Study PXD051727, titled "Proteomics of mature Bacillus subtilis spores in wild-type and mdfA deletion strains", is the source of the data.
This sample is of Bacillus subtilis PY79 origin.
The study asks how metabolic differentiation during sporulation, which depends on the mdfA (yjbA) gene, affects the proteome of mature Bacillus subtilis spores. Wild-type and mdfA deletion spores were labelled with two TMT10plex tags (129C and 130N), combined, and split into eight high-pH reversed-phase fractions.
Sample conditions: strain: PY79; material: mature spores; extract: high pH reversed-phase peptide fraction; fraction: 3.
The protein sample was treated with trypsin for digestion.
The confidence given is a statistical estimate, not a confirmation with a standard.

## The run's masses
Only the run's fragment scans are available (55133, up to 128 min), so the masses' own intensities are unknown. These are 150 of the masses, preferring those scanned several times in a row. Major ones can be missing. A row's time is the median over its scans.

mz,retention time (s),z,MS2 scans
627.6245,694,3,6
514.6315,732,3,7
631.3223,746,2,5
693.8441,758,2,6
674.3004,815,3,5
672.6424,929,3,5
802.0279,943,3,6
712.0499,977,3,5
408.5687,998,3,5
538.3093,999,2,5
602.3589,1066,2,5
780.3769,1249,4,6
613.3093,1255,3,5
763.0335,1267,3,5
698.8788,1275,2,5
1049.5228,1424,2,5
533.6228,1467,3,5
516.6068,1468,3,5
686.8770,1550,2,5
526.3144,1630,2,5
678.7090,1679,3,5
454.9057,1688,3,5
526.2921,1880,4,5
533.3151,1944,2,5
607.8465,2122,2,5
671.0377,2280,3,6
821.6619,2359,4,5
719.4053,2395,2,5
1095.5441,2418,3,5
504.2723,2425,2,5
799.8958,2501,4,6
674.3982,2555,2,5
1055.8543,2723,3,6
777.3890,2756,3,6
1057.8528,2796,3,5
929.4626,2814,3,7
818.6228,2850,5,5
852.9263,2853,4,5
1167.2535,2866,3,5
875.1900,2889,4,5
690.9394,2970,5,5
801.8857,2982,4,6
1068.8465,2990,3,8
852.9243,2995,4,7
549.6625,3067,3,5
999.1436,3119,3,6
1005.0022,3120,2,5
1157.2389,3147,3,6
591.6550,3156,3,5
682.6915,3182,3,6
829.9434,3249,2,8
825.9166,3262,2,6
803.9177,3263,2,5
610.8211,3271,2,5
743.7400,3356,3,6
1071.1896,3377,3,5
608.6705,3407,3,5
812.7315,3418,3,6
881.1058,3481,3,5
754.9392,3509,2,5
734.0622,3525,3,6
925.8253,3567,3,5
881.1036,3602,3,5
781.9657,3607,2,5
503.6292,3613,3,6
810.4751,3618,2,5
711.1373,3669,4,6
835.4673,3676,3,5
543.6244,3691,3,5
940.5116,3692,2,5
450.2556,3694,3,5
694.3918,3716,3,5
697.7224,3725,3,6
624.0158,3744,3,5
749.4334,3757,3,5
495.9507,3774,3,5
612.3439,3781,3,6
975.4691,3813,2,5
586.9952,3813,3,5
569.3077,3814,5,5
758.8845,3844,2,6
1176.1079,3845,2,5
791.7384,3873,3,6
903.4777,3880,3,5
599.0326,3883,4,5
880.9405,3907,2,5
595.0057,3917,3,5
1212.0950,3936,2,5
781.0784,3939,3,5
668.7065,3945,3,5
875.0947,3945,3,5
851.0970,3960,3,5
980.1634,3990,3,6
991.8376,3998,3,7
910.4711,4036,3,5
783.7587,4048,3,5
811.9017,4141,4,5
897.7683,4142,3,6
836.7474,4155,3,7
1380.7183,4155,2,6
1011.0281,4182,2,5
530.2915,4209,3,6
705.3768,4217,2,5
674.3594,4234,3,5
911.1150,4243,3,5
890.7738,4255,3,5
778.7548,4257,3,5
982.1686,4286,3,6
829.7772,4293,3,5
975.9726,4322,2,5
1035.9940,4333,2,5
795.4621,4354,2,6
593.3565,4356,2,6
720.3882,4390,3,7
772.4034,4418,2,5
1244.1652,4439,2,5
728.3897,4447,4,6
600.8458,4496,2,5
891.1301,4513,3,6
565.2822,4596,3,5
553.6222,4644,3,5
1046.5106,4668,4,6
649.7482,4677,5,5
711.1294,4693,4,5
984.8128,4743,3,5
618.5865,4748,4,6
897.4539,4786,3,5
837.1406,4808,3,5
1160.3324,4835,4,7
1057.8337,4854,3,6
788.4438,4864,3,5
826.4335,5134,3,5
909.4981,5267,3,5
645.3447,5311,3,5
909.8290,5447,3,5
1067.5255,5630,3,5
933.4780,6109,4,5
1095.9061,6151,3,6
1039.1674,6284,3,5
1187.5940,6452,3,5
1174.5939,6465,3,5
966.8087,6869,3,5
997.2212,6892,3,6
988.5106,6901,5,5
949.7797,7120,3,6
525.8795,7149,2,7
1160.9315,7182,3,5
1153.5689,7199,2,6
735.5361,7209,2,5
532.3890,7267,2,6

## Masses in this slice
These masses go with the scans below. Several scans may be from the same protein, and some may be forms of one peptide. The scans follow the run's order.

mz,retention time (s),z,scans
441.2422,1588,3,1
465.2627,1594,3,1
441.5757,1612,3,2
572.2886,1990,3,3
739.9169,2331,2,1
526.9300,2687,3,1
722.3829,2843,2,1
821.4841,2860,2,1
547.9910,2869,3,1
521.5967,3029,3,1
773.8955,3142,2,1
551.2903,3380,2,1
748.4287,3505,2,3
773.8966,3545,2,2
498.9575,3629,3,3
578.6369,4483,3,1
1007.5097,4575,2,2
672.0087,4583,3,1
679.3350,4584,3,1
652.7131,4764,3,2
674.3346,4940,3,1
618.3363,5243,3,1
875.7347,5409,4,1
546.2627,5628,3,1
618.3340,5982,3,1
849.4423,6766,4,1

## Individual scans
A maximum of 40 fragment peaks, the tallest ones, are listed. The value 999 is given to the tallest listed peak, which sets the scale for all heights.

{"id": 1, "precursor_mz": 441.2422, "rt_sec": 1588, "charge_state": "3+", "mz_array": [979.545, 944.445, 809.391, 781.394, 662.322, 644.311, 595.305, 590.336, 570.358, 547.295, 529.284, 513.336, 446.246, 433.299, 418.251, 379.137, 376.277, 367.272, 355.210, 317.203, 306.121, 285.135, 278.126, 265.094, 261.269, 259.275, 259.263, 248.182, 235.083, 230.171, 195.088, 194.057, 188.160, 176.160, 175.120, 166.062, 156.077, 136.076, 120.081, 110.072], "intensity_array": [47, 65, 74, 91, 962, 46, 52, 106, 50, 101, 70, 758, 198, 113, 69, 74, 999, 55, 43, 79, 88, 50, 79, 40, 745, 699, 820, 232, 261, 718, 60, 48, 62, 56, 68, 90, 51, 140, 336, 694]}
Peptide: (tmt)-SETDFHK(tmt)
Probability correct: 0.99
From: Uncharacterized protein YpbF (ypbF, P50732)
Ions assigned: {"y1": 376.277, "b4": 662.322, "y2": 513.336, "tag ion": 230.171, "imm(H)": 110.072, "imm(F)": 120.081, "b2": 446.246, "b3": 547.295, "a5": 781.394, "b1": 317.203, "b5": 809.391, "b3-H2O": 529.284, "a2": 418.251, "int(FH)": 285.135, "b4-H2O": 644.311}

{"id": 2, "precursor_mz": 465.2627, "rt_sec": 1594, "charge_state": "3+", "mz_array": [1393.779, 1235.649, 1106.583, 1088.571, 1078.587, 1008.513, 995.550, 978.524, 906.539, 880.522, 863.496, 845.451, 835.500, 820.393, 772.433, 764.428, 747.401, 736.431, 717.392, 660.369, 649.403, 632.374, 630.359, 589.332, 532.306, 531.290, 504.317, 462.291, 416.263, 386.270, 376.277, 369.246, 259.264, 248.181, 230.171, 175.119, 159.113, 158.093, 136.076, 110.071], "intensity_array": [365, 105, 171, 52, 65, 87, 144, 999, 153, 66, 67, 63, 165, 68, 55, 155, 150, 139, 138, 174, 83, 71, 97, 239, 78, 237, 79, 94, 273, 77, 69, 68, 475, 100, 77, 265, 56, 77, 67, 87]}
Peptide: (tmt)-RYGASVDQIR
Probability correct: 0.99
From: Putative sporulation-specific glycosylase YdhD (ydhD, O05495)
Ions assigned: {"b7": 978.524, "prec": 1393.779, "y3": 416.263, "y1": 175.119, "b3-NH3": 589.332, "y4": 531.290, "b4-NH3": 660.369, "b8": 1106.583, "a6": 835.500, "b5": 764.428, "b5-NH3": 747.401, "a5": 736.431, "y6": 717.392, "y5": 630.359, "y9": 1008.513, "b2-NH3": 532.306, "b1": 386.270, "y1-NH3": 158.093, "tag ion": 230.171, "b6": 863.496, "imm(Y)": 136.076, "a8": 1078.587, "y8": 845.451, "b8-H2O": 1088.571}

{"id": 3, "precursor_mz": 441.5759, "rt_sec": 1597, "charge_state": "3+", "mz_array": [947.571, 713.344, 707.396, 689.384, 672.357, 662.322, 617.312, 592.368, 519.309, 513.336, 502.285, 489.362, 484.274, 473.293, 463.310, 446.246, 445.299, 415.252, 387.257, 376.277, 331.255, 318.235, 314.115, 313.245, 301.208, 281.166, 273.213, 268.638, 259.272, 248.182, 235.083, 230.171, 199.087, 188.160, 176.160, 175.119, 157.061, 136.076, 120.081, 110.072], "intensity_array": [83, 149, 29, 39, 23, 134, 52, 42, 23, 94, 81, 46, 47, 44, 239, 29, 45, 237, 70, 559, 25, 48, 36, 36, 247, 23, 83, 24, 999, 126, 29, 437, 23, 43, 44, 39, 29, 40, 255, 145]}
Peptide: (tmt)-SETDFHK(tmt) with an M+1 precursor
Probability correct: 0.95
From: Uncharacterized protein YpbF (ypbF, P50732)
Ions assigned: {"y1": 376.277, "tag ion": 230.171, "imm(F)": 120.081, "imm(H)": 110.072, "b4": 662.322, "y2": 513.336, "b2": 446.246}

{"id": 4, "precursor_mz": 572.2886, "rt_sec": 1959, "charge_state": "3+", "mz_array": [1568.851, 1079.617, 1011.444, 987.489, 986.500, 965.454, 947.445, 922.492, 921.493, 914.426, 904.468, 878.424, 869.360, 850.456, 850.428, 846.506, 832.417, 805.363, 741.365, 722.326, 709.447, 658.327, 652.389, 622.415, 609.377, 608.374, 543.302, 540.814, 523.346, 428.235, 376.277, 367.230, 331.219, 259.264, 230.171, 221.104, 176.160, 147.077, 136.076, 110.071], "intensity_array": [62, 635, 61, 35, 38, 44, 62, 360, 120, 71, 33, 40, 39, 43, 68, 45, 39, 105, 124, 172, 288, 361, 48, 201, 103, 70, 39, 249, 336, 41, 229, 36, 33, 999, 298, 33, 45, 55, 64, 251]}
Peptide: (tmt)-TM(ox)EDM(ox)HSVFK(tmt)
Probability correct: 0.99
From: Aspartate ammonia-lyase (ansB, P26899)
Ions assigned: {"b4-CH4SO": 658.327, "y2": 523.346, "tag ion": 230.171, "y4": 709.447, "imm(H)": 110.071, "y1": 376.277, "y3": 622.415, "b4": 722.326, "b5-CH4SO": 805.363, "y5": 846.506, "b5": 869.360, "b3-CH4SO": 543.302, "b1": 331.219}

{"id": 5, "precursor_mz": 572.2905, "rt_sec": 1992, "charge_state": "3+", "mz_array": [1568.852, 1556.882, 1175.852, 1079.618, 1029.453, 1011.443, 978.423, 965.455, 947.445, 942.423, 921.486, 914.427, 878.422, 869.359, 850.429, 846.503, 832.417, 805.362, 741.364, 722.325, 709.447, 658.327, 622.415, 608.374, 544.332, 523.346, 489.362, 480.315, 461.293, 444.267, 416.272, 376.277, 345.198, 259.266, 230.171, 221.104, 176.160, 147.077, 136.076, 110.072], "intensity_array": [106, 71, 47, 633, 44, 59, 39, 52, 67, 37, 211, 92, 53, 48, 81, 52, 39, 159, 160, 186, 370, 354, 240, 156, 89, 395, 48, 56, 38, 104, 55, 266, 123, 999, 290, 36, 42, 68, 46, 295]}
Same precursor as scan 4. Shared peaks include scan 4's b4, b5, y1, y2, y3, y4 and y5.
Peptide: (tmt)-TM(ox)EDM(ox)HSVFK(tmt)
Probability correct: 0.99
From: Aspartate ammonia-lyase (ansB, P26899)
Ions assigned: {"y2": 523.346, "y4": 709.447, "b4-CH4SO": 658.327, "imm(H)": 110.072, "tag ion": 230.171, "y1": 376.277, "y3": 622.415, "b4": 722.325, "b5-CH4SO": 805.362, "y5": 846.503, "b5": 869.359, "b7-CH4SO": 1029.453, "b6-CH4SO": 942.423}

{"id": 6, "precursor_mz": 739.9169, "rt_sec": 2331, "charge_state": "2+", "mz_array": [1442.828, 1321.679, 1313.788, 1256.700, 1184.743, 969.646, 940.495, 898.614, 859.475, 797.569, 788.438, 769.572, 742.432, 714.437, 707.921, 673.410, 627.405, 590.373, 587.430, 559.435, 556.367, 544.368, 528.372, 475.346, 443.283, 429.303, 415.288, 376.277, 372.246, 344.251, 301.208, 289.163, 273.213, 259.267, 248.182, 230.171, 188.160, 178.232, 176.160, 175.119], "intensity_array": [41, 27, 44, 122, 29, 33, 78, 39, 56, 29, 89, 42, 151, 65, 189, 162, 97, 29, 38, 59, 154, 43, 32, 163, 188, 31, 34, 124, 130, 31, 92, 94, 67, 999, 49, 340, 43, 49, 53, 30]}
Peptide: (tmt)-AAALAN(deam)M(ox)DVK(tmt)
Probability correct: 0.99
From: Aspartate ammonia-lyase (ansB, P26899)
Ions assigned: {"tag ion": 230.171, "prec-CH4SO++": 707.921, "b3": 443.283, "y2": 475.346, "y4-CH4SO": 673.410, "b4": 556.367, "b6": 742.432, "b2": 372.246, "y1": 376.277, "b5": 627.405, "b1": 301.208, "y5-CH4SO": 788.438, "b8-CH4SO": 940.495, "a1": 273.213, "a6": 714.437, "y6-CH4SO": 859.475, "a3": 415.288, "a4": 528.372, "a2": 344.251, "y3": 590.373}

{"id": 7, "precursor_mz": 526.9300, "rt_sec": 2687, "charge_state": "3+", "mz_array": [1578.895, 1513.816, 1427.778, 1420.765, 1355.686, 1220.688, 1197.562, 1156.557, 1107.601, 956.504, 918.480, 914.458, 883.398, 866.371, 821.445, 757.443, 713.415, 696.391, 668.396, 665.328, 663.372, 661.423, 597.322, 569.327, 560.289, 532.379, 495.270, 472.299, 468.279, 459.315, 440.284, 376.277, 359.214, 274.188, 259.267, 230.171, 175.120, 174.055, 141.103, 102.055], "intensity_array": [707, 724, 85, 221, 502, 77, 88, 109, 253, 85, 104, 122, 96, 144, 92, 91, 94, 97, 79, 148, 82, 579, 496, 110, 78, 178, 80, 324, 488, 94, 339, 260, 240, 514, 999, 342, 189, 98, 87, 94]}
Peptide: (tmt)-THEVW(diox)FEDVR
Probability correct: 0.90
From: Putative sporulation-specific glycosylase YdhD (ydhD, O05495)
Ions assigned: {"y2": 274.188, "b3": 597.322, "b2": 468.279, "tag ion": 230.171, "a2": 440.284, "y1": 175.120, "y5": 665.328, "y6-NH3": 866.371, "b5": 914.458, "a3": 569.327, "b4": 696.391, "y6": 883.398, "imm(E)": 102.055, "a4": 668.396}

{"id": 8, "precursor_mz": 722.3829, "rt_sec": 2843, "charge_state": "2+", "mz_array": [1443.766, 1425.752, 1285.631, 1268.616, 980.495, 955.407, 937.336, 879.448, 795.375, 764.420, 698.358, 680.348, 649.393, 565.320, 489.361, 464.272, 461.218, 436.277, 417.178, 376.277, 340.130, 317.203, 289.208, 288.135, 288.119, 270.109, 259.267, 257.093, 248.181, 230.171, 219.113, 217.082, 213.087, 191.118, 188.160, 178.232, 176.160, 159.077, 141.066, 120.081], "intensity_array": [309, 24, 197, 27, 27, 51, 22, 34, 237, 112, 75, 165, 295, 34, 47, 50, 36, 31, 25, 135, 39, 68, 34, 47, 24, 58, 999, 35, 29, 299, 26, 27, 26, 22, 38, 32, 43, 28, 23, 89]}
Peptide: (tmt)-SFTDN(deam)C(cam)LK(tmt)
Probability correct: 0.99
From: Aspartate ammonia-lyase (ansB, P26899)
Ions assigned: {"prec": 1443.766, "tag ion": 230.171, "y3": 649.393, "b5": 795.375, "b4": 680.348, "y1": 376.277, "y4": 764.420, "imm(F)": 120.081, "b1": 317.203, "b6": 955.407, "b2": 464.272, "y2": 489.361, "a1": 289.208, "b3": 565.320, "y5": 879.448, "a2": 436.277, "y6": 980.495}

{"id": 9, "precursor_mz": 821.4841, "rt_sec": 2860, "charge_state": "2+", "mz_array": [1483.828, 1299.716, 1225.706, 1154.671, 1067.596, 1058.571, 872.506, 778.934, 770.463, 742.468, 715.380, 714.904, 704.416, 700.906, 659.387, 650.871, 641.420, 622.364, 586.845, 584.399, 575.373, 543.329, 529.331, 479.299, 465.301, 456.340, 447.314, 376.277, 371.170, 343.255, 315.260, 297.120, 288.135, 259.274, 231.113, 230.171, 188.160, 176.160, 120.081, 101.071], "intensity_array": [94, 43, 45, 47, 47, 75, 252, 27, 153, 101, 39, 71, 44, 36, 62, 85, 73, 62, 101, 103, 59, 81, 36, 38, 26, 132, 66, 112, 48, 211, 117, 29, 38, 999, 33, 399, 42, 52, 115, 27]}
Peptide: (tmt)-LLQGEPAEQAK(tmt)
Probability correct: 0.99
From: Electron transfer flavoprotein subunit beta (etfB, P94550)
Ions assigned: {"tag ion": 230.171, "y6": 872.506, "b1": 343.255, "b5": 770.463, "b2": 456.340, "a1": 315.260, "y1": 376.277, "b3": 584.399, "a5": 742.468, "y8": 1058.571, "b4": 641.420, "y2": 447.314, "y3": 575.373, "b8": 1067.596, "y4": 704.416, "y10": 1299.716, "imm(Q)": 101.071}

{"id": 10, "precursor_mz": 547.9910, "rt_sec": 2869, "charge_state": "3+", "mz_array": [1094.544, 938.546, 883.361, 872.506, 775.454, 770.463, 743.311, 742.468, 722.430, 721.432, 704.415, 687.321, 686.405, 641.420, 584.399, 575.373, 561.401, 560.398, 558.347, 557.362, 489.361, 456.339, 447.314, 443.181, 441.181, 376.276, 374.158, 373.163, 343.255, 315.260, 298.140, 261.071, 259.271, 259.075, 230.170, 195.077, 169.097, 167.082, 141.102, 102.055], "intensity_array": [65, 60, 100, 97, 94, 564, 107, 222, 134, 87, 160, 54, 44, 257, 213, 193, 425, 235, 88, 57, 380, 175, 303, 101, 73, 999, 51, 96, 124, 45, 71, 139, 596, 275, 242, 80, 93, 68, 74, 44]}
Same neutral mass as scan 9, at another charge and at about the same time. The peaks in common include that scan's b3, b4, b5, y1, y2, y3, y4 and y6.
Peptide: (tmt)-LLQGEPAEQAK(tmt)
Probability correct: 0.99
From: Electron transfer flavoprotein subunit beta (etfB, P94550)
Ions assigned: {"y1": 376.276, "b5": 770.463, "y2": 447.314, "b4": 641.420, "tag ion": 230.170, "a5": 742.468, "b3": 584.399, "y3": 575.373, "b2": 456.339, "y4": 704.415, "b1": 343.255, "y6": 872.506, "y5": 775.454, "int(PA)": 169.097, "y3-NH3": 558.347, "int(PA-CO)": 141.102, "int(EPA)": 298.140, "b7": 938.546, "y3-H2O": 557.362, "a1": 315.260, "y4-H2O": 686.405, "imm(E)": 102.055}

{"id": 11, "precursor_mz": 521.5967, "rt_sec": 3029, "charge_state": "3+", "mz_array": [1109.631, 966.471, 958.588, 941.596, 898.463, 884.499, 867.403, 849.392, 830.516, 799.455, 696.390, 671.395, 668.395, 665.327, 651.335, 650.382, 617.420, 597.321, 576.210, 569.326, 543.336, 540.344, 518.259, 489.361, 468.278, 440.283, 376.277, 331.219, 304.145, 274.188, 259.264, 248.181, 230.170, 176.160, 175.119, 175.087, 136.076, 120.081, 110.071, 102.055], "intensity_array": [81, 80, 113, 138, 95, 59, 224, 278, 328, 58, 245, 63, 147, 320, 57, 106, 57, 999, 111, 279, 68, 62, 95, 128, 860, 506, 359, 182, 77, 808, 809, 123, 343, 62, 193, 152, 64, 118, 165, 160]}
Compared with scan 7, the neutral mass is about 16.00 Da lighter. Shared peaks include scan 7's b2, b3, b4, y1, y2 and y5. Moved by the same mass: that scan's b5 to 898.463, y6 to 867.403.
Peptide: (tmt)-THEVW(ox)FEDVR
Probability correct: 0.90
From: Putative sporulation-specific glycosylase YdhD (ydhD, O05495)
Ions assigned: {"b3": 597.321, "b2": 468.278, "y2": 274.188, "a2": 440.283, "tag ion": 230.170, "y5": 665.327, "a3": 569.326, "y6-H2O": 849.392, "b4": 696.390, "y6": 867.403, "y1": 175.119, "b1": 331.219, "imm(H)": 110.071, "imm(E)": 102.055, "a4": 668.395, "imm(F)": 120.081, "y4": 518.259, "b5": 898.463, "y7": 966.471}

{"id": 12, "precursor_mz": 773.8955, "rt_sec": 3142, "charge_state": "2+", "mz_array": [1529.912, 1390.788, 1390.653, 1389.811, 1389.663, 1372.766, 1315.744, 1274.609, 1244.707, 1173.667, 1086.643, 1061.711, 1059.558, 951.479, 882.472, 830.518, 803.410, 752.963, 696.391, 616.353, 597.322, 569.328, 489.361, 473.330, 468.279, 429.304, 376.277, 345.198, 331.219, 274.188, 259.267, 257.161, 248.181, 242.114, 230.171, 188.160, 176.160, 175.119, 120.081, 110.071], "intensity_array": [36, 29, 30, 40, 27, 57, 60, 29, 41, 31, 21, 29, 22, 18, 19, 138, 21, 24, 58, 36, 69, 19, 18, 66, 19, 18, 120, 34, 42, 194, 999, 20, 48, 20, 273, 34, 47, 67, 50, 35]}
Compared with scan 11, this peptide measures about 15.99 Da lighter. The peaks in common include scan 11's b1, b2, b3, b4, y1 and y2. Moved by the same mass: scan 11's b5 to 882.472.
Peptide: (tmt)-THEVWFEDVR
Probability correct: 0.99
From: Putative sporulation-specific glycosylase YdhD (ydhD, O05495)
Ions assigned: {"tag ion": 230.171, "y2": 274.188, "b3": 597.322, "y1": 175.119, "b4": 696.391, "imm(F)": 120.081, "b1": 331.219, "imm(H)": 110.071, "y2-NH3": 257.161, "b5": 882.472, "b2": 468.279, "a3": 569.328}

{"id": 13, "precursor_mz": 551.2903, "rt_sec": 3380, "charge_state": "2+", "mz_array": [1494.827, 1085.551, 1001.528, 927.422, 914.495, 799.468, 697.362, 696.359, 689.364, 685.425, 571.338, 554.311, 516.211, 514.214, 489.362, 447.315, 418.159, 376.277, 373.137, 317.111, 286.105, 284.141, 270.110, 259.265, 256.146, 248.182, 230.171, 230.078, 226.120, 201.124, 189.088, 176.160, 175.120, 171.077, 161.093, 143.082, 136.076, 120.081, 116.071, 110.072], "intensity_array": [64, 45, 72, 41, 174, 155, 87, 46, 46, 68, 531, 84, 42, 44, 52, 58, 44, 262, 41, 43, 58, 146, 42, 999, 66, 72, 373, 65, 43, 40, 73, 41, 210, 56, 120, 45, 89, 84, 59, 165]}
Peptide: TSDNIPWLR
Probability correct: 0.99
From: Putative sporulation-specific glycosylase YdhD (ydhD, O05495)
Ions assigned: {"y4": 571.338, "y1": 175.120, "a2": 161.093, "y4-NH3": 554.311, "b2": 189.088, "b3-H2O": 286.105, "b2-H2O": 171.077, "b4": 418.159, "b5-NH3": 514.214, "int(SDN)": 317.111}

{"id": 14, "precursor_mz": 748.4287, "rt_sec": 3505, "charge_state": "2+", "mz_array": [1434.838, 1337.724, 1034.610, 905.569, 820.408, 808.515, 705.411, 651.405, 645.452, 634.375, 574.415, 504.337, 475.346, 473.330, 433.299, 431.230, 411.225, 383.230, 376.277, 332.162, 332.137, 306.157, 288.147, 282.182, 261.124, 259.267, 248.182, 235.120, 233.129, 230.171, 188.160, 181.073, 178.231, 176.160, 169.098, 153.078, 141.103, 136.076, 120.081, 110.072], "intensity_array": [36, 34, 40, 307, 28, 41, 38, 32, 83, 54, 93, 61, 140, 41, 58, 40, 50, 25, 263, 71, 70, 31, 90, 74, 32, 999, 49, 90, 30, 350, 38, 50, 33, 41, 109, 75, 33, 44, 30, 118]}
Peptide: (tmt)-AQEFDSVIK(tmt) with an M+1 precursor
Probability correct: 0.25
Alternatives: (tmt)-M(ox)ISTLSGGQK(tmt) 0.20; anything else 0.55
More than one sequence is compatible with the scan.
From: Aspartate ammonia-lyase (ansB, P26899), if the peptide is right
Ions assigned under the best match: {"tag ion": 230.171, "y1": 376.277, "imm(F)": 120.081, "b5": 820.408}

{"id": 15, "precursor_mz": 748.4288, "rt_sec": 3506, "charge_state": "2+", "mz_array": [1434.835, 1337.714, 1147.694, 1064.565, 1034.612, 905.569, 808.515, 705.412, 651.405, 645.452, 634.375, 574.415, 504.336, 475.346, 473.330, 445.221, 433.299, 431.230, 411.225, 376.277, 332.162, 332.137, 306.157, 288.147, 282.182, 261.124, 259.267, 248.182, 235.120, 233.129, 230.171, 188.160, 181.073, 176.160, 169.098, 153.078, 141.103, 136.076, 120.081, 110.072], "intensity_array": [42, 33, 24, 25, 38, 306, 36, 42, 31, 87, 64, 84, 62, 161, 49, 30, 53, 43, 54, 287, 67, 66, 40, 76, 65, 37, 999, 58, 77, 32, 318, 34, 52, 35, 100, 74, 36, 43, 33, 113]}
Peptide: (tmt)-AQEFDSVIK(tmt) with an M+1 precursor
Probability correct: 0.20
Alternatives: (tmt)-AEYGLRSNK(tmt) 0.05; anything else 0.75
More than one sequence is compatible with the scan.
From: Aspartate ammonia-lyase (ansB, P26899), if the peptide is right
Ions assigned under the best match: {"tag ion": 230.171, "y1": 376.277, "imm(F)": 120.081}

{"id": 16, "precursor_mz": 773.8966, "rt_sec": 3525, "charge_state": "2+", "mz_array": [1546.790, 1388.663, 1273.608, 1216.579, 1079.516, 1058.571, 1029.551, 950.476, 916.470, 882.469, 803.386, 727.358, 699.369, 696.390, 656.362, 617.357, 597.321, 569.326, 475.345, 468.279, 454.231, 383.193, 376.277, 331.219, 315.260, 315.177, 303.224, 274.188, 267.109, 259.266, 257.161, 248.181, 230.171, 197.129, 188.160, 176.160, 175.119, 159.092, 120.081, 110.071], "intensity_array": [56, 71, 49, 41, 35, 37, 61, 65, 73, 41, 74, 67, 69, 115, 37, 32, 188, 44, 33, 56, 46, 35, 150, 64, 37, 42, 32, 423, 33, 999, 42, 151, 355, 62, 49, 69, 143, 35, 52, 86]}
The same precursor as scan 12, but 6 min later. The peaks in common include scan 12's b1, b2, b3, b4, b5, y1 and y2.
Peptide: (tmt)-THEVWFEDVR
Probability correct: 0.99
From: Putative sporulation-specific glycosylase YdhD (ydhD, O05495)
Ions assigned: {"y2": 274.188, "tag ion": 230.171, "b3": 597.321, "y1": 175.119, "b4": 696.390, "imm(H)": 110.071, "y7": 950.476, "b1": 331.219, "prec": 1546.790, "b2": 468.279, "imm(F)": 120.081, "b8": 1273.608, "a3": 569.326, "y2-NH3": 257.161, "b5": 882.469, "y9": 1216.579, "y8": 1079.516, "imm(W)": 159.092, "a1": 303.224}

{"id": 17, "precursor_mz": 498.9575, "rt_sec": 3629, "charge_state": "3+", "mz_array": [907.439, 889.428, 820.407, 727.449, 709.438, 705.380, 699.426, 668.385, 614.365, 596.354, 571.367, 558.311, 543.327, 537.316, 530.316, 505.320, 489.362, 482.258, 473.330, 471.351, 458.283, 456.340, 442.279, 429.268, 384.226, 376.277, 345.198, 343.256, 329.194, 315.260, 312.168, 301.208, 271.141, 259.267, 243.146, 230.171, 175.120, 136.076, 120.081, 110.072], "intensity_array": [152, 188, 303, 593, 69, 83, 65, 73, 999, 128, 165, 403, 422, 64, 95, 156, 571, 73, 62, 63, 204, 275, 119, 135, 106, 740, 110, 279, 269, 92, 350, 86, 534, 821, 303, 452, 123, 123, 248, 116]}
Peptide: (tmt)-AQEFDSVIK(tmt)
Probability correct: 0.99
From: Aspartate ammonia-lyase (ansB, P26899)
Ions assigned: {"y1": 376.277, "y2": 489.362, "tag ion": 230.171, "b3": 558.311, "b5": 820.407, "imm(F)": 120.081, "b6-H2O": 889.428, "b6": 907.439, "b2": 429.268, "a3": 530.316, "b1": 301.208, "b4": 705.380, "y2-H2O": 471.351}

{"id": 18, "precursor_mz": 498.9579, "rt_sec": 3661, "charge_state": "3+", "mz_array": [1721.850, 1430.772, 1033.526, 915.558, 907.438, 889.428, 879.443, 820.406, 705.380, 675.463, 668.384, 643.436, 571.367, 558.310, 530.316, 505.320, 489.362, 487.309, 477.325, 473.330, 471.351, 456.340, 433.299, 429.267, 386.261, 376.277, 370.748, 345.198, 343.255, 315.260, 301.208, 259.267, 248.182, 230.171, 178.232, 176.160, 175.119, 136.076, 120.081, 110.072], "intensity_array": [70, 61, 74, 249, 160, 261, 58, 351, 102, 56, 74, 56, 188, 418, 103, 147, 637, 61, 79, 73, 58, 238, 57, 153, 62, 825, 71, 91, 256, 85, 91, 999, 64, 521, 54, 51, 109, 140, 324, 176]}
The same precursor as scan 17. The peaks in common include scan 17's b1, b2, b3, b4, b5, b6, y1 and y2.
Peptide: (tmt)-AQEFDSVIK(tmt)
Probability correct: 0.99
From: Aspartate ammonia-lyase (ansB, P26899)
Ions assigned: {"y1": 376.277, "y2": 489.362, "tag ion": 230.171, "b3": 558.310, "b5": 820.406, "imm(F)": 120.081, "b6-H2O": 889.428, "b6": 907.438, "b2": 429.267, "a3": 530.316, "b4": 705.380, "b1": 301.208, "a6": 879.443, "y2-H2O": 471.351, "y4": 675.463}

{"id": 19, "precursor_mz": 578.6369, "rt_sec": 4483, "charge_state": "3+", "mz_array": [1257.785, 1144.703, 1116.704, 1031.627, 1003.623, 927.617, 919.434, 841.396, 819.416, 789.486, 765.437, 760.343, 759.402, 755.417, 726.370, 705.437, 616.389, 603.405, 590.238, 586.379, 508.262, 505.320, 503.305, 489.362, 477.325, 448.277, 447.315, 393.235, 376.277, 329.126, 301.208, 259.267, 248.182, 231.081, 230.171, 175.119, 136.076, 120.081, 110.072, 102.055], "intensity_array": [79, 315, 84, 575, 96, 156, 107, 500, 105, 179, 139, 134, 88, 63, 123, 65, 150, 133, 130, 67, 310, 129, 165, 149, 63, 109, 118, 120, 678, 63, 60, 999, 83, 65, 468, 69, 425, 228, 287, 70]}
Peptide: no reliable match
A peptide near this m/z would explain some peaks: (tmt)-K(tmt)SDIELIHC(cam)GADLVER, charge 4, m/z 579.07; its peaks: y1 175.119, y7 759.402, b3 789.486, y8 919.434, b6 1144.703, b7 1257.785

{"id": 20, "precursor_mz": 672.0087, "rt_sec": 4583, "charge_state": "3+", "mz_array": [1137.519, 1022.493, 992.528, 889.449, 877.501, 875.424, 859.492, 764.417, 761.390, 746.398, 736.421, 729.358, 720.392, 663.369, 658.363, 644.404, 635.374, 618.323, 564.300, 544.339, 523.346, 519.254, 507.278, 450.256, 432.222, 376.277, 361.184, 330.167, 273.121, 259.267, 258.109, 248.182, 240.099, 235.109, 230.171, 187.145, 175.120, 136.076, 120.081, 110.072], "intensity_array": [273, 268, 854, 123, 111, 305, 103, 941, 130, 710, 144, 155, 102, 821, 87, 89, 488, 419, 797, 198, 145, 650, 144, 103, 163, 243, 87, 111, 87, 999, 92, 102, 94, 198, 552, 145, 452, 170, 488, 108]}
Peptide: (tmt)-GYGGVTIDFEQVSAADR
Probability correct: 0.99
From: Putative sporulation-specific glycosylase YdhD (ydhD, O05495)
Ions assigned: {"b6": 764.417, "b8": 992.528, "b5": 663.369, "b4": 564.300, "y5": 519.254, "tag ion": 230.171, "imm(F)": 120.081, "a5": 635.374, "y1": 175.120, "y6": 618.323, "y8": 875.424, "y10": 1137.519, "y9": 1022.493, "imm(Y)": 136.076, "y4": 432.222, "y7-NH3": 729.358, "b3": 507.278, "a6": 736.421, "int(TID)": 330.167, "b7": 877.501, "b2": 450.256, "b7-H2O": 859.492, "int(EQ-H2O)": 240.099, "int(EQ)": 258.109, "y3": 361.184, "y2-NH3": 273.121}

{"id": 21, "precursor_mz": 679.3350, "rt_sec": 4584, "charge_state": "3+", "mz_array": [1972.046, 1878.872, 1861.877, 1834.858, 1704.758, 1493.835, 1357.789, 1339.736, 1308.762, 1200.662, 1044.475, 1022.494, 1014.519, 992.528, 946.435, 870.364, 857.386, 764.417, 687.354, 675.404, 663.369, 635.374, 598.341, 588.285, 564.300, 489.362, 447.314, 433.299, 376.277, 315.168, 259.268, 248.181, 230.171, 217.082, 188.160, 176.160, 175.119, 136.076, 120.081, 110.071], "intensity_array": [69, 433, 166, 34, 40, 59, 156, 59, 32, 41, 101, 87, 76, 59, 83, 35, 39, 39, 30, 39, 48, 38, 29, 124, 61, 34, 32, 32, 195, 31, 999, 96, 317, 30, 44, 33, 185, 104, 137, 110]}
Peptide: (tmt)-GYGGVTIDFEQVSAADR with a sodium ion in place of a proton (+21.982 Da); the site is not settled
Probability correct: 0.40
Alternatives: anything else 0.60
From: Putative sporulation-specific glycosylase YdhD (ydhD, O05495), if the peptide is right
Ions assigned: {"tag ion": 230.171, "y1": 175.119, "b16": 1861.877, "imm(F)": 120.081, "imm(Y)": 136.076, "y9": 1044.475, "b4": 564.300, "b8": 992.528, "b5": 663.369, "b6": 764.417, "a5": 635.374, "int(QVS)": 315.168}

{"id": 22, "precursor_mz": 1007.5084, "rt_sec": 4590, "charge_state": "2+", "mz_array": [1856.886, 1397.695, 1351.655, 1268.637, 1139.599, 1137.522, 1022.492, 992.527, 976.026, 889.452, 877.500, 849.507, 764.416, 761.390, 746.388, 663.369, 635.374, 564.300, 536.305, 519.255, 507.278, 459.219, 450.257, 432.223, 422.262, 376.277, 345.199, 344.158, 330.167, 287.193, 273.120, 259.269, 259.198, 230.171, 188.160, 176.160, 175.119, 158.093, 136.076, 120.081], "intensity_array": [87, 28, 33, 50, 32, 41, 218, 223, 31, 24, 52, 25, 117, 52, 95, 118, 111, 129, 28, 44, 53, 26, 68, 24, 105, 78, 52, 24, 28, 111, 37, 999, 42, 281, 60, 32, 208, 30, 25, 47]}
Same neutral mass as scan 20, at another charge and at about the same time. The peaks in common include scan 20's b6, b7, b8, y1, y4, y5, y9 and y10.
Peptide: (tmt)-GYGGVTIDFEQVSAADR
Probability correct: 0.99
From: Putative sporulation-specific glycosylase YdhD (ydhD, O05495)
Ions assigned: {"tag ion": 230.171, "b8": 992.527, "y9": 1022.492, "y1": 175.119, "b4": 564.300, "b5": 663.369, "b6": 764.416, "b1": 287.193, "a5": 635.374, "a2": 422.262, "y7": 746.388, "b2": 450.257, "b3": 507.278, "b7": 877.500, "b10": 1268.637, "imm(F)": 120.081, "y5": 519.255, "a1": 259.198, "y10": 1137.522, "y2-NH3": 273.120, "y12": 1351.655, "b9": 1139.599, "y1-NH3": 158.093, "int(TID)": 330.167, "a4": 536.305, "a7": 849.507, "imm(Y)": 136.076, "y3-NH3": 344.158, "y4": 432.223}

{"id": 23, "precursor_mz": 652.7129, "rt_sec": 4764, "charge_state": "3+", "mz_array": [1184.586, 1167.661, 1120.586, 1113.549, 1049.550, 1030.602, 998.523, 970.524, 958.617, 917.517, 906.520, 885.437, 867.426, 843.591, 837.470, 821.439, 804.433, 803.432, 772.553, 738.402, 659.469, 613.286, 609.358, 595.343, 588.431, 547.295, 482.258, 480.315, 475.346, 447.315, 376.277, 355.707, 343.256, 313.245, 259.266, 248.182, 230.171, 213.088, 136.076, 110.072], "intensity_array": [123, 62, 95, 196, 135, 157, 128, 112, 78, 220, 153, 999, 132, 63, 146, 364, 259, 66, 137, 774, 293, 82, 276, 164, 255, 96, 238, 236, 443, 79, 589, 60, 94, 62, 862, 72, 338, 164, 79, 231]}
Peptide: (tmt)-IHEEM(ox)IN(deam)ALAIVK(tmt)
Probability correct: 0.99
From: Aspartate ammonia-lyase (ansB, P26899)
Ions assigned: {"b5": 885.437, "b4": 738.402, "y1": 376.277, "y2": 475.346, "b5-CH4SO": 821.439, "tag ion": 230.171, "y4": 659.469, "b3": 609.358, "y3": 588.431, "b2": 480.315, "imm(H)": 110.072, "b7": 1113.549, "y5": 772.553, "b7-CH4SO": 1049.550, "b5-H2O": 867.426, "b6": 998.523, "b8": 1184.586, "a6": 970.524, "b8-CH4SO": 1120.586, "b1": 343.256, "y7": 958.617, "y6": 843.591}

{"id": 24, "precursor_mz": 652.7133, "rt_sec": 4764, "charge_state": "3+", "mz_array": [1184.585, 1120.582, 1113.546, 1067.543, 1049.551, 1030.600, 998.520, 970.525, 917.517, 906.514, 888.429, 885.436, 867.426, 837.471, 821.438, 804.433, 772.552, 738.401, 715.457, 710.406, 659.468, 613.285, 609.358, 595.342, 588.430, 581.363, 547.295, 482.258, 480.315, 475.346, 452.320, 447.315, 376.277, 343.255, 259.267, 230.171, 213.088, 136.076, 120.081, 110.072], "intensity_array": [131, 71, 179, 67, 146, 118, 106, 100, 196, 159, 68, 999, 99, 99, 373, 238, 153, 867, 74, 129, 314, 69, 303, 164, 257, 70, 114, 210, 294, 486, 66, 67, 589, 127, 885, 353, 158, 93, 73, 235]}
The same precursor as scan 23 and at about the same time. The peaks in common include scan 23's b6, b7, b8, y1, y2, y3, y4 and y5.
Peptide: (tmt)-IHEEM(ox)IN(deam)ALAIVK(tmt)
Probability correct: 0.98
From: Aspartate ammonia-lyase (ansB, P26899)
Ions assigned: {"b5": 885.436, "b4": 738.401, "y1": 376.277, "y2": 475.346, "b5-CH4SO": 821.438, "tag ion": 230.171, "y4": 659.468, "b3": 609.358, "b2": 480.315, "y3": 588.430, "imm(H)": 110.072, "b7": 1113.546, "y5": 772.552, "b7-CH4SO": 1049.551, "b8": 1184.585, "a4": 710.406, "b1": 343.255, "b6": 998.520, "a6": 970.525, "b5-H2O": 867.426, "b8-CH4SO": 1120.582, "a3": 581.363, "a2": 452.320}

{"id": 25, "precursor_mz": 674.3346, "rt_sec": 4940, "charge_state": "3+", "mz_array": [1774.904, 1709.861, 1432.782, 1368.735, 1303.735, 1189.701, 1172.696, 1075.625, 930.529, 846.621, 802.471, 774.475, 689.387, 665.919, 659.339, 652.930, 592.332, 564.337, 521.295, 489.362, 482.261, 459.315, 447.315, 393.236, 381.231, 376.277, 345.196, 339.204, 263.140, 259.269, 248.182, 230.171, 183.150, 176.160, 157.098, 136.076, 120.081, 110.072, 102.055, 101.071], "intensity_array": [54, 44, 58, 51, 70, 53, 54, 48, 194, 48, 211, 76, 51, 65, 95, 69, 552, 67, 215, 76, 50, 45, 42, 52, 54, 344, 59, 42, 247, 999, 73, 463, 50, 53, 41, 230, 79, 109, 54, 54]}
Peptide: (tmt)-YQAPIQYSAEYQSPF
Probability correct: 0.99
From: Putative sporulation-specific glycosylase YdhD (ydhD, O05495)
Ions assigned: {"b3": 592.332, "tag ion": 230.171, "y2": 263.140, "imm(Y)": 136.076, "b2": 521.295, "b5": 802.471, "b6": 930.529, "imm(F)": 120.081, "a5": 774.475, "a3": 564.337, "imm(Q)": 101.071, "imm(E)": 102.055, "b1": 393.236, "b4": 689.387, "int(PIQ)": 339.204}

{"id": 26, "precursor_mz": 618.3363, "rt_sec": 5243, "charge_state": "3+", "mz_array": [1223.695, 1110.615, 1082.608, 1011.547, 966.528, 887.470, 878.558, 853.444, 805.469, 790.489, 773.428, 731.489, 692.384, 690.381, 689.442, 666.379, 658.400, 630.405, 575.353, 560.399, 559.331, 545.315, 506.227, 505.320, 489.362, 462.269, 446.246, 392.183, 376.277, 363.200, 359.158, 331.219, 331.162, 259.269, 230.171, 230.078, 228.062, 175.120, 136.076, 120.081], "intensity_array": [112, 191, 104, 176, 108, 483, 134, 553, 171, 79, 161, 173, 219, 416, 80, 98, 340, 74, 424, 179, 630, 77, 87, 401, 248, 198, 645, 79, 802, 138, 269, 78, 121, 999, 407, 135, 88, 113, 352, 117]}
Peptide: (tmt)-TN(deam)LVN(deam)NIYDLVSTR
Probability correct: 0.95
From: Putative sporulation-specific glycosylase YdhD (ydhD, O05495)
Ions assigned: {"b2": 446.246, "b3": 559.331, "y7": 853.444, "b6": 887.470, "y5": 575.353, "y6": 690.381, "tag ion": 230.171, "imm(Y)": 136.076, "b4": 658.400, "y4": 462.269, "b5": 773.428, "y3": 363.200, "int(N(deam)N)": 230.078, "y1": 175.120, "y8": 966.528, "int(N(deam)NIY)": 506.227, "int(IYD)": 392.183, "b1": 331.219, "a4": 630.405}

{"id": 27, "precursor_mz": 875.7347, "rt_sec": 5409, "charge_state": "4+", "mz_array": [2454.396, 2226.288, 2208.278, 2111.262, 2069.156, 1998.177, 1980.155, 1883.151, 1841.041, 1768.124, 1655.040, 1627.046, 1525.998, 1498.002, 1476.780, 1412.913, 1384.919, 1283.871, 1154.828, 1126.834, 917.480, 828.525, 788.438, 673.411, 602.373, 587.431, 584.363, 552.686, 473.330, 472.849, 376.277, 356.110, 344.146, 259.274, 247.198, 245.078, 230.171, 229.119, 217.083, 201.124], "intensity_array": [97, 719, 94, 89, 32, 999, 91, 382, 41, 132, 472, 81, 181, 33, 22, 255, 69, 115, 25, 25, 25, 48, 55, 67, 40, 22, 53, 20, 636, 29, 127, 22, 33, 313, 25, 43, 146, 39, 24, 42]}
Peptide: (tmt)-K(tmt)K(tmt)PLEELELDDLDLDEEDAEPK(tmt)
Probability correct: 0.99
From: Electron transfer flavoprotein subunit beta (etfB, P94550)
Ions assigned: {"b11": 1998.177, "b13": 2226.288, "y2": 473.330, "b8": 1655.040, "b10": 1883.151, "b6": 1412.913, "b7": 1525.998, "tag ion": 230.171, "b9": 1768.124, "y1": 376.277, "b5": 1283.871, "b15": 2454.396, "b13-H2O": 2208.278, "b11-H2O": 1980.155, "b12": 2111.262, "a8": 1627.046, "a6": 1384.919, "y4": 673.411, "y5": 788.438, "y3-H2O": 584.363, "int(DE)": 245.078, "int(LD-CO)": 201.124, "y3": 602.373, "int(LD)": 229.119, "a7": 1498.002, "int(LDD)": 344.146, "b2++": 472.849, "b4": 1154.828, "a4": 1126.834, "y6": 917.480, "int(DE-CO)": 217.083, "b1": 587.431}

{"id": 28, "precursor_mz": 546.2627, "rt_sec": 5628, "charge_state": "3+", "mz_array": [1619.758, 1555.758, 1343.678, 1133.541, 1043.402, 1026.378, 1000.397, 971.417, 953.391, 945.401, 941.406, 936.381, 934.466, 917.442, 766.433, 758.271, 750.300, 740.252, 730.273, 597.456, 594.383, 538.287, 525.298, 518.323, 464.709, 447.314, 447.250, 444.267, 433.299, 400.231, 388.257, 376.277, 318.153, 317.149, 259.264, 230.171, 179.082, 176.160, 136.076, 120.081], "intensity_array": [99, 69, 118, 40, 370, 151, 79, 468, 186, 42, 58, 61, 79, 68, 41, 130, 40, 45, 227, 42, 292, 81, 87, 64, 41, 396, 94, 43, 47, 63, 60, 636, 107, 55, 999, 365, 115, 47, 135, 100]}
Peptide: unidentified

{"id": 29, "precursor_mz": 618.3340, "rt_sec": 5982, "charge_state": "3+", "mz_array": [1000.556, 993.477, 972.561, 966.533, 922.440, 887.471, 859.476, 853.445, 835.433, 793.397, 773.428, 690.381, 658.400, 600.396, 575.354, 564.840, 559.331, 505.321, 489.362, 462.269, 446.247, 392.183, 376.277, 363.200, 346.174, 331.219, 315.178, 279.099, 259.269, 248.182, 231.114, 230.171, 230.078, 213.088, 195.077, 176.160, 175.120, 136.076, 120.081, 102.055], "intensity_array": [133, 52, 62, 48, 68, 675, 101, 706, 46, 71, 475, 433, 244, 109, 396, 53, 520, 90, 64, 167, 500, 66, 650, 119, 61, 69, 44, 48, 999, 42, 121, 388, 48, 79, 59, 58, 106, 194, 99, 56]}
The same precursor as scan 26, but 12 min later. Shared peaks include scan 26's b6, y1, y3, y4, y5, y6, y7 and y8.
Peptide: (tmt)-TN(deam)LVN(deam)NIYDLVSTR
Probability correct: 0.98
From: Putative sporulation-specific glycosylase YdhD (ydhD, O05495)
Ions assigned: {"y7": 853.445, "b6": 887.471, "b3": 559.331, "b2": 446.247, "b5": 773.428, "y6": 690.381, "y5": 575.354, "tag ion": 230.171, "b4": 658.400, "imm(Y)": 136.076, "y4": 462.269, "b7": 1000.556, "y3": 363.200, "y1": 175.120, "a6": 859.476, "b1": 331.219, "int(IYD)": 392.183, "a7": 972.561, "y3-NH3": 346.174, "int(YD)": 279.099, "y8": 966.533, "int(N(deam)N)": 230.078, "y7-H2O": 835.433}

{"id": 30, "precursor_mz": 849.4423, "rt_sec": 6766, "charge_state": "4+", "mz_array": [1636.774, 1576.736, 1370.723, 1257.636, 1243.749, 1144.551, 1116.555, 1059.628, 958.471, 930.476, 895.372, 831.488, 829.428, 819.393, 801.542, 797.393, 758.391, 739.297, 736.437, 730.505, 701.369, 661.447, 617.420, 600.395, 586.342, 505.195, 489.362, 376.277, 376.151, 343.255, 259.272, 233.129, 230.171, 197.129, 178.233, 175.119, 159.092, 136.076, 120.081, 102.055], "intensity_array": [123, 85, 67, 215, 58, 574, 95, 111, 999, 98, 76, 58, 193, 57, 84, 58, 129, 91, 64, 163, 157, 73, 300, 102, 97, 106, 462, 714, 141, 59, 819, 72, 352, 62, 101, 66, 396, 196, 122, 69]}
Peptide: (tmt)-IQDDGAEWIINPYDEYAIEEAIQLK(tmt)
Probability correct: 0.99
From: Electron transfer flavoprotein subunit beta (etfB, P94550)
Ions assigned: {"b7": 958.471, "y1": 376.277, "b8": 1144.551, "y2": 489.362, "imm(W)": 159.092, "tag ion": 230.171, "y3": 617.420, "b9": 1257.636, "imm(Y)": 136.076, "b6": 829.428, "y4": 730.505, "b4": 701.369, "int(PYD)": 376.151, "b5": 758.391, "y7": 1059.628, "int(PYDE)": 505.195, "y3-NH3": 600.395, "a7": 930.476, "b3": 586.342, "a8": 1116.555, "int(PYDEYA)": 739.297, "y5": 801.542, "imm(E)": 102.055, "b10": 1370.723, "b1": 343.255, "y9": 1243.749}

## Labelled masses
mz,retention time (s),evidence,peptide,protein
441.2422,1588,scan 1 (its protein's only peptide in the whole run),(tmt)-SETDFHK(tmt),ypbF (rests on one peptide)
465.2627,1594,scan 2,(tmt)-RYGASVDQIR,ydhD
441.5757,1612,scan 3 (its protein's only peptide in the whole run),(tmt)-SETDFHK(tmt) with an M+1 precursor,ypbF (rests on one peptide)
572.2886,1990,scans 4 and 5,(tmt)-TM(ox)EDM(ox)HSVFK(tmt),ansB
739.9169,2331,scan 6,(tmt)-AAALAN(deam)M(ox)DVK(tmt),ansB
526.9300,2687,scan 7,(tmt)-THEVW(diox)FEDVR,ydhD
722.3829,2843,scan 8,(tmt)-SFTDN(deam)C(cam)LK(tmt),ansB
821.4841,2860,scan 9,(tmt)-LLQGEPAEQAK(tmt),etfB
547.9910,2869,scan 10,(tmt)-LLQGEPAEQAK(tmt),etfB
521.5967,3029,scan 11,(tmt)-THEVW(ox)FEDVR,ydhD
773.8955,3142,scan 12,(tmt)-THEVWFEDVR,ydhD
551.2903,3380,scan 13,TSDNIPWLR,ydhD
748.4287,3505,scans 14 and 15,(tmt)-AQEFDSVIK(tmt) with an M+1 precursor (only a guess),"ansB, if the peptide is right"
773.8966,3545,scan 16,(tmt)-THEVWFEDVR,ydhD
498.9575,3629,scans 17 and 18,(tmt)-AQEFDSVIK(tmt),ansB
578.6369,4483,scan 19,not assigned,-
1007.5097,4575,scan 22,(tmt)-GYGGVTIDFEQVSAADR,ydhD
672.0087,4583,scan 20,(tmt)-GYGGVTIDFEQVSAADR,ydhD
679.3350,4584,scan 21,"(tmt)-GYGGVTIDFEQVSAADR, carrying a sodium ion in place of a proton (+21.982 Da) at an undetermined site (only a guess)","ydhD, if the peptide is right"
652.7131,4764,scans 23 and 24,(tmt)-IHEEM(ox)IN(deam)ALAIVK(tmt),ansB
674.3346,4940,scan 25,(tmt)-YQAPIQYSAEYQSPF,ydhD
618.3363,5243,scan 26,(tmt)-TN(deam)LVN(deam)NIYDLVSTR,ydhD
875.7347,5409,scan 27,(tmt)-K(tmt)K(tmt)PLEELELDDLDLDEEDAEPK(tmt),etfB
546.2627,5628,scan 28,not assigned,-
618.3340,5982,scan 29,(tmt)-TN(deam)LVN(deam)NIYDLVSTR,ydhD
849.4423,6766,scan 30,(tmt)-IQDDGAEWIINPYDEYAIEEAIQLK(tmt),etfB

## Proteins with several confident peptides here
- Scans 2, 7, 11, 12, 13, 16, 20, 22, 25, 26 and 29: 6 peptides of Putative sporulation-specific glycosylase YdhD (ydhD, O05495). These scans cover residues 18-27, 189-219, 248-256, 345-359 and 369-378 of its 420 residues. Scan 21 may belong here too.
- Scans 4, 5, 6, 8, 17, 18, 23 and 24: 5 peptides of Aspartate ammonia-lyase (ansB, P26899). These scans cover residues 44-56, 58-67, 166-175, 178-186 and 385-392 of its 475 residues. Scans 14 and 15 may belong here too.
- Scans 9, 10, 27 and 30: 3 peptides of Electron transfer flavoprotein subunit beta (etfB, P94550). These scans cover residues 24-48, 196-217 and 234-244 of its 257 residues.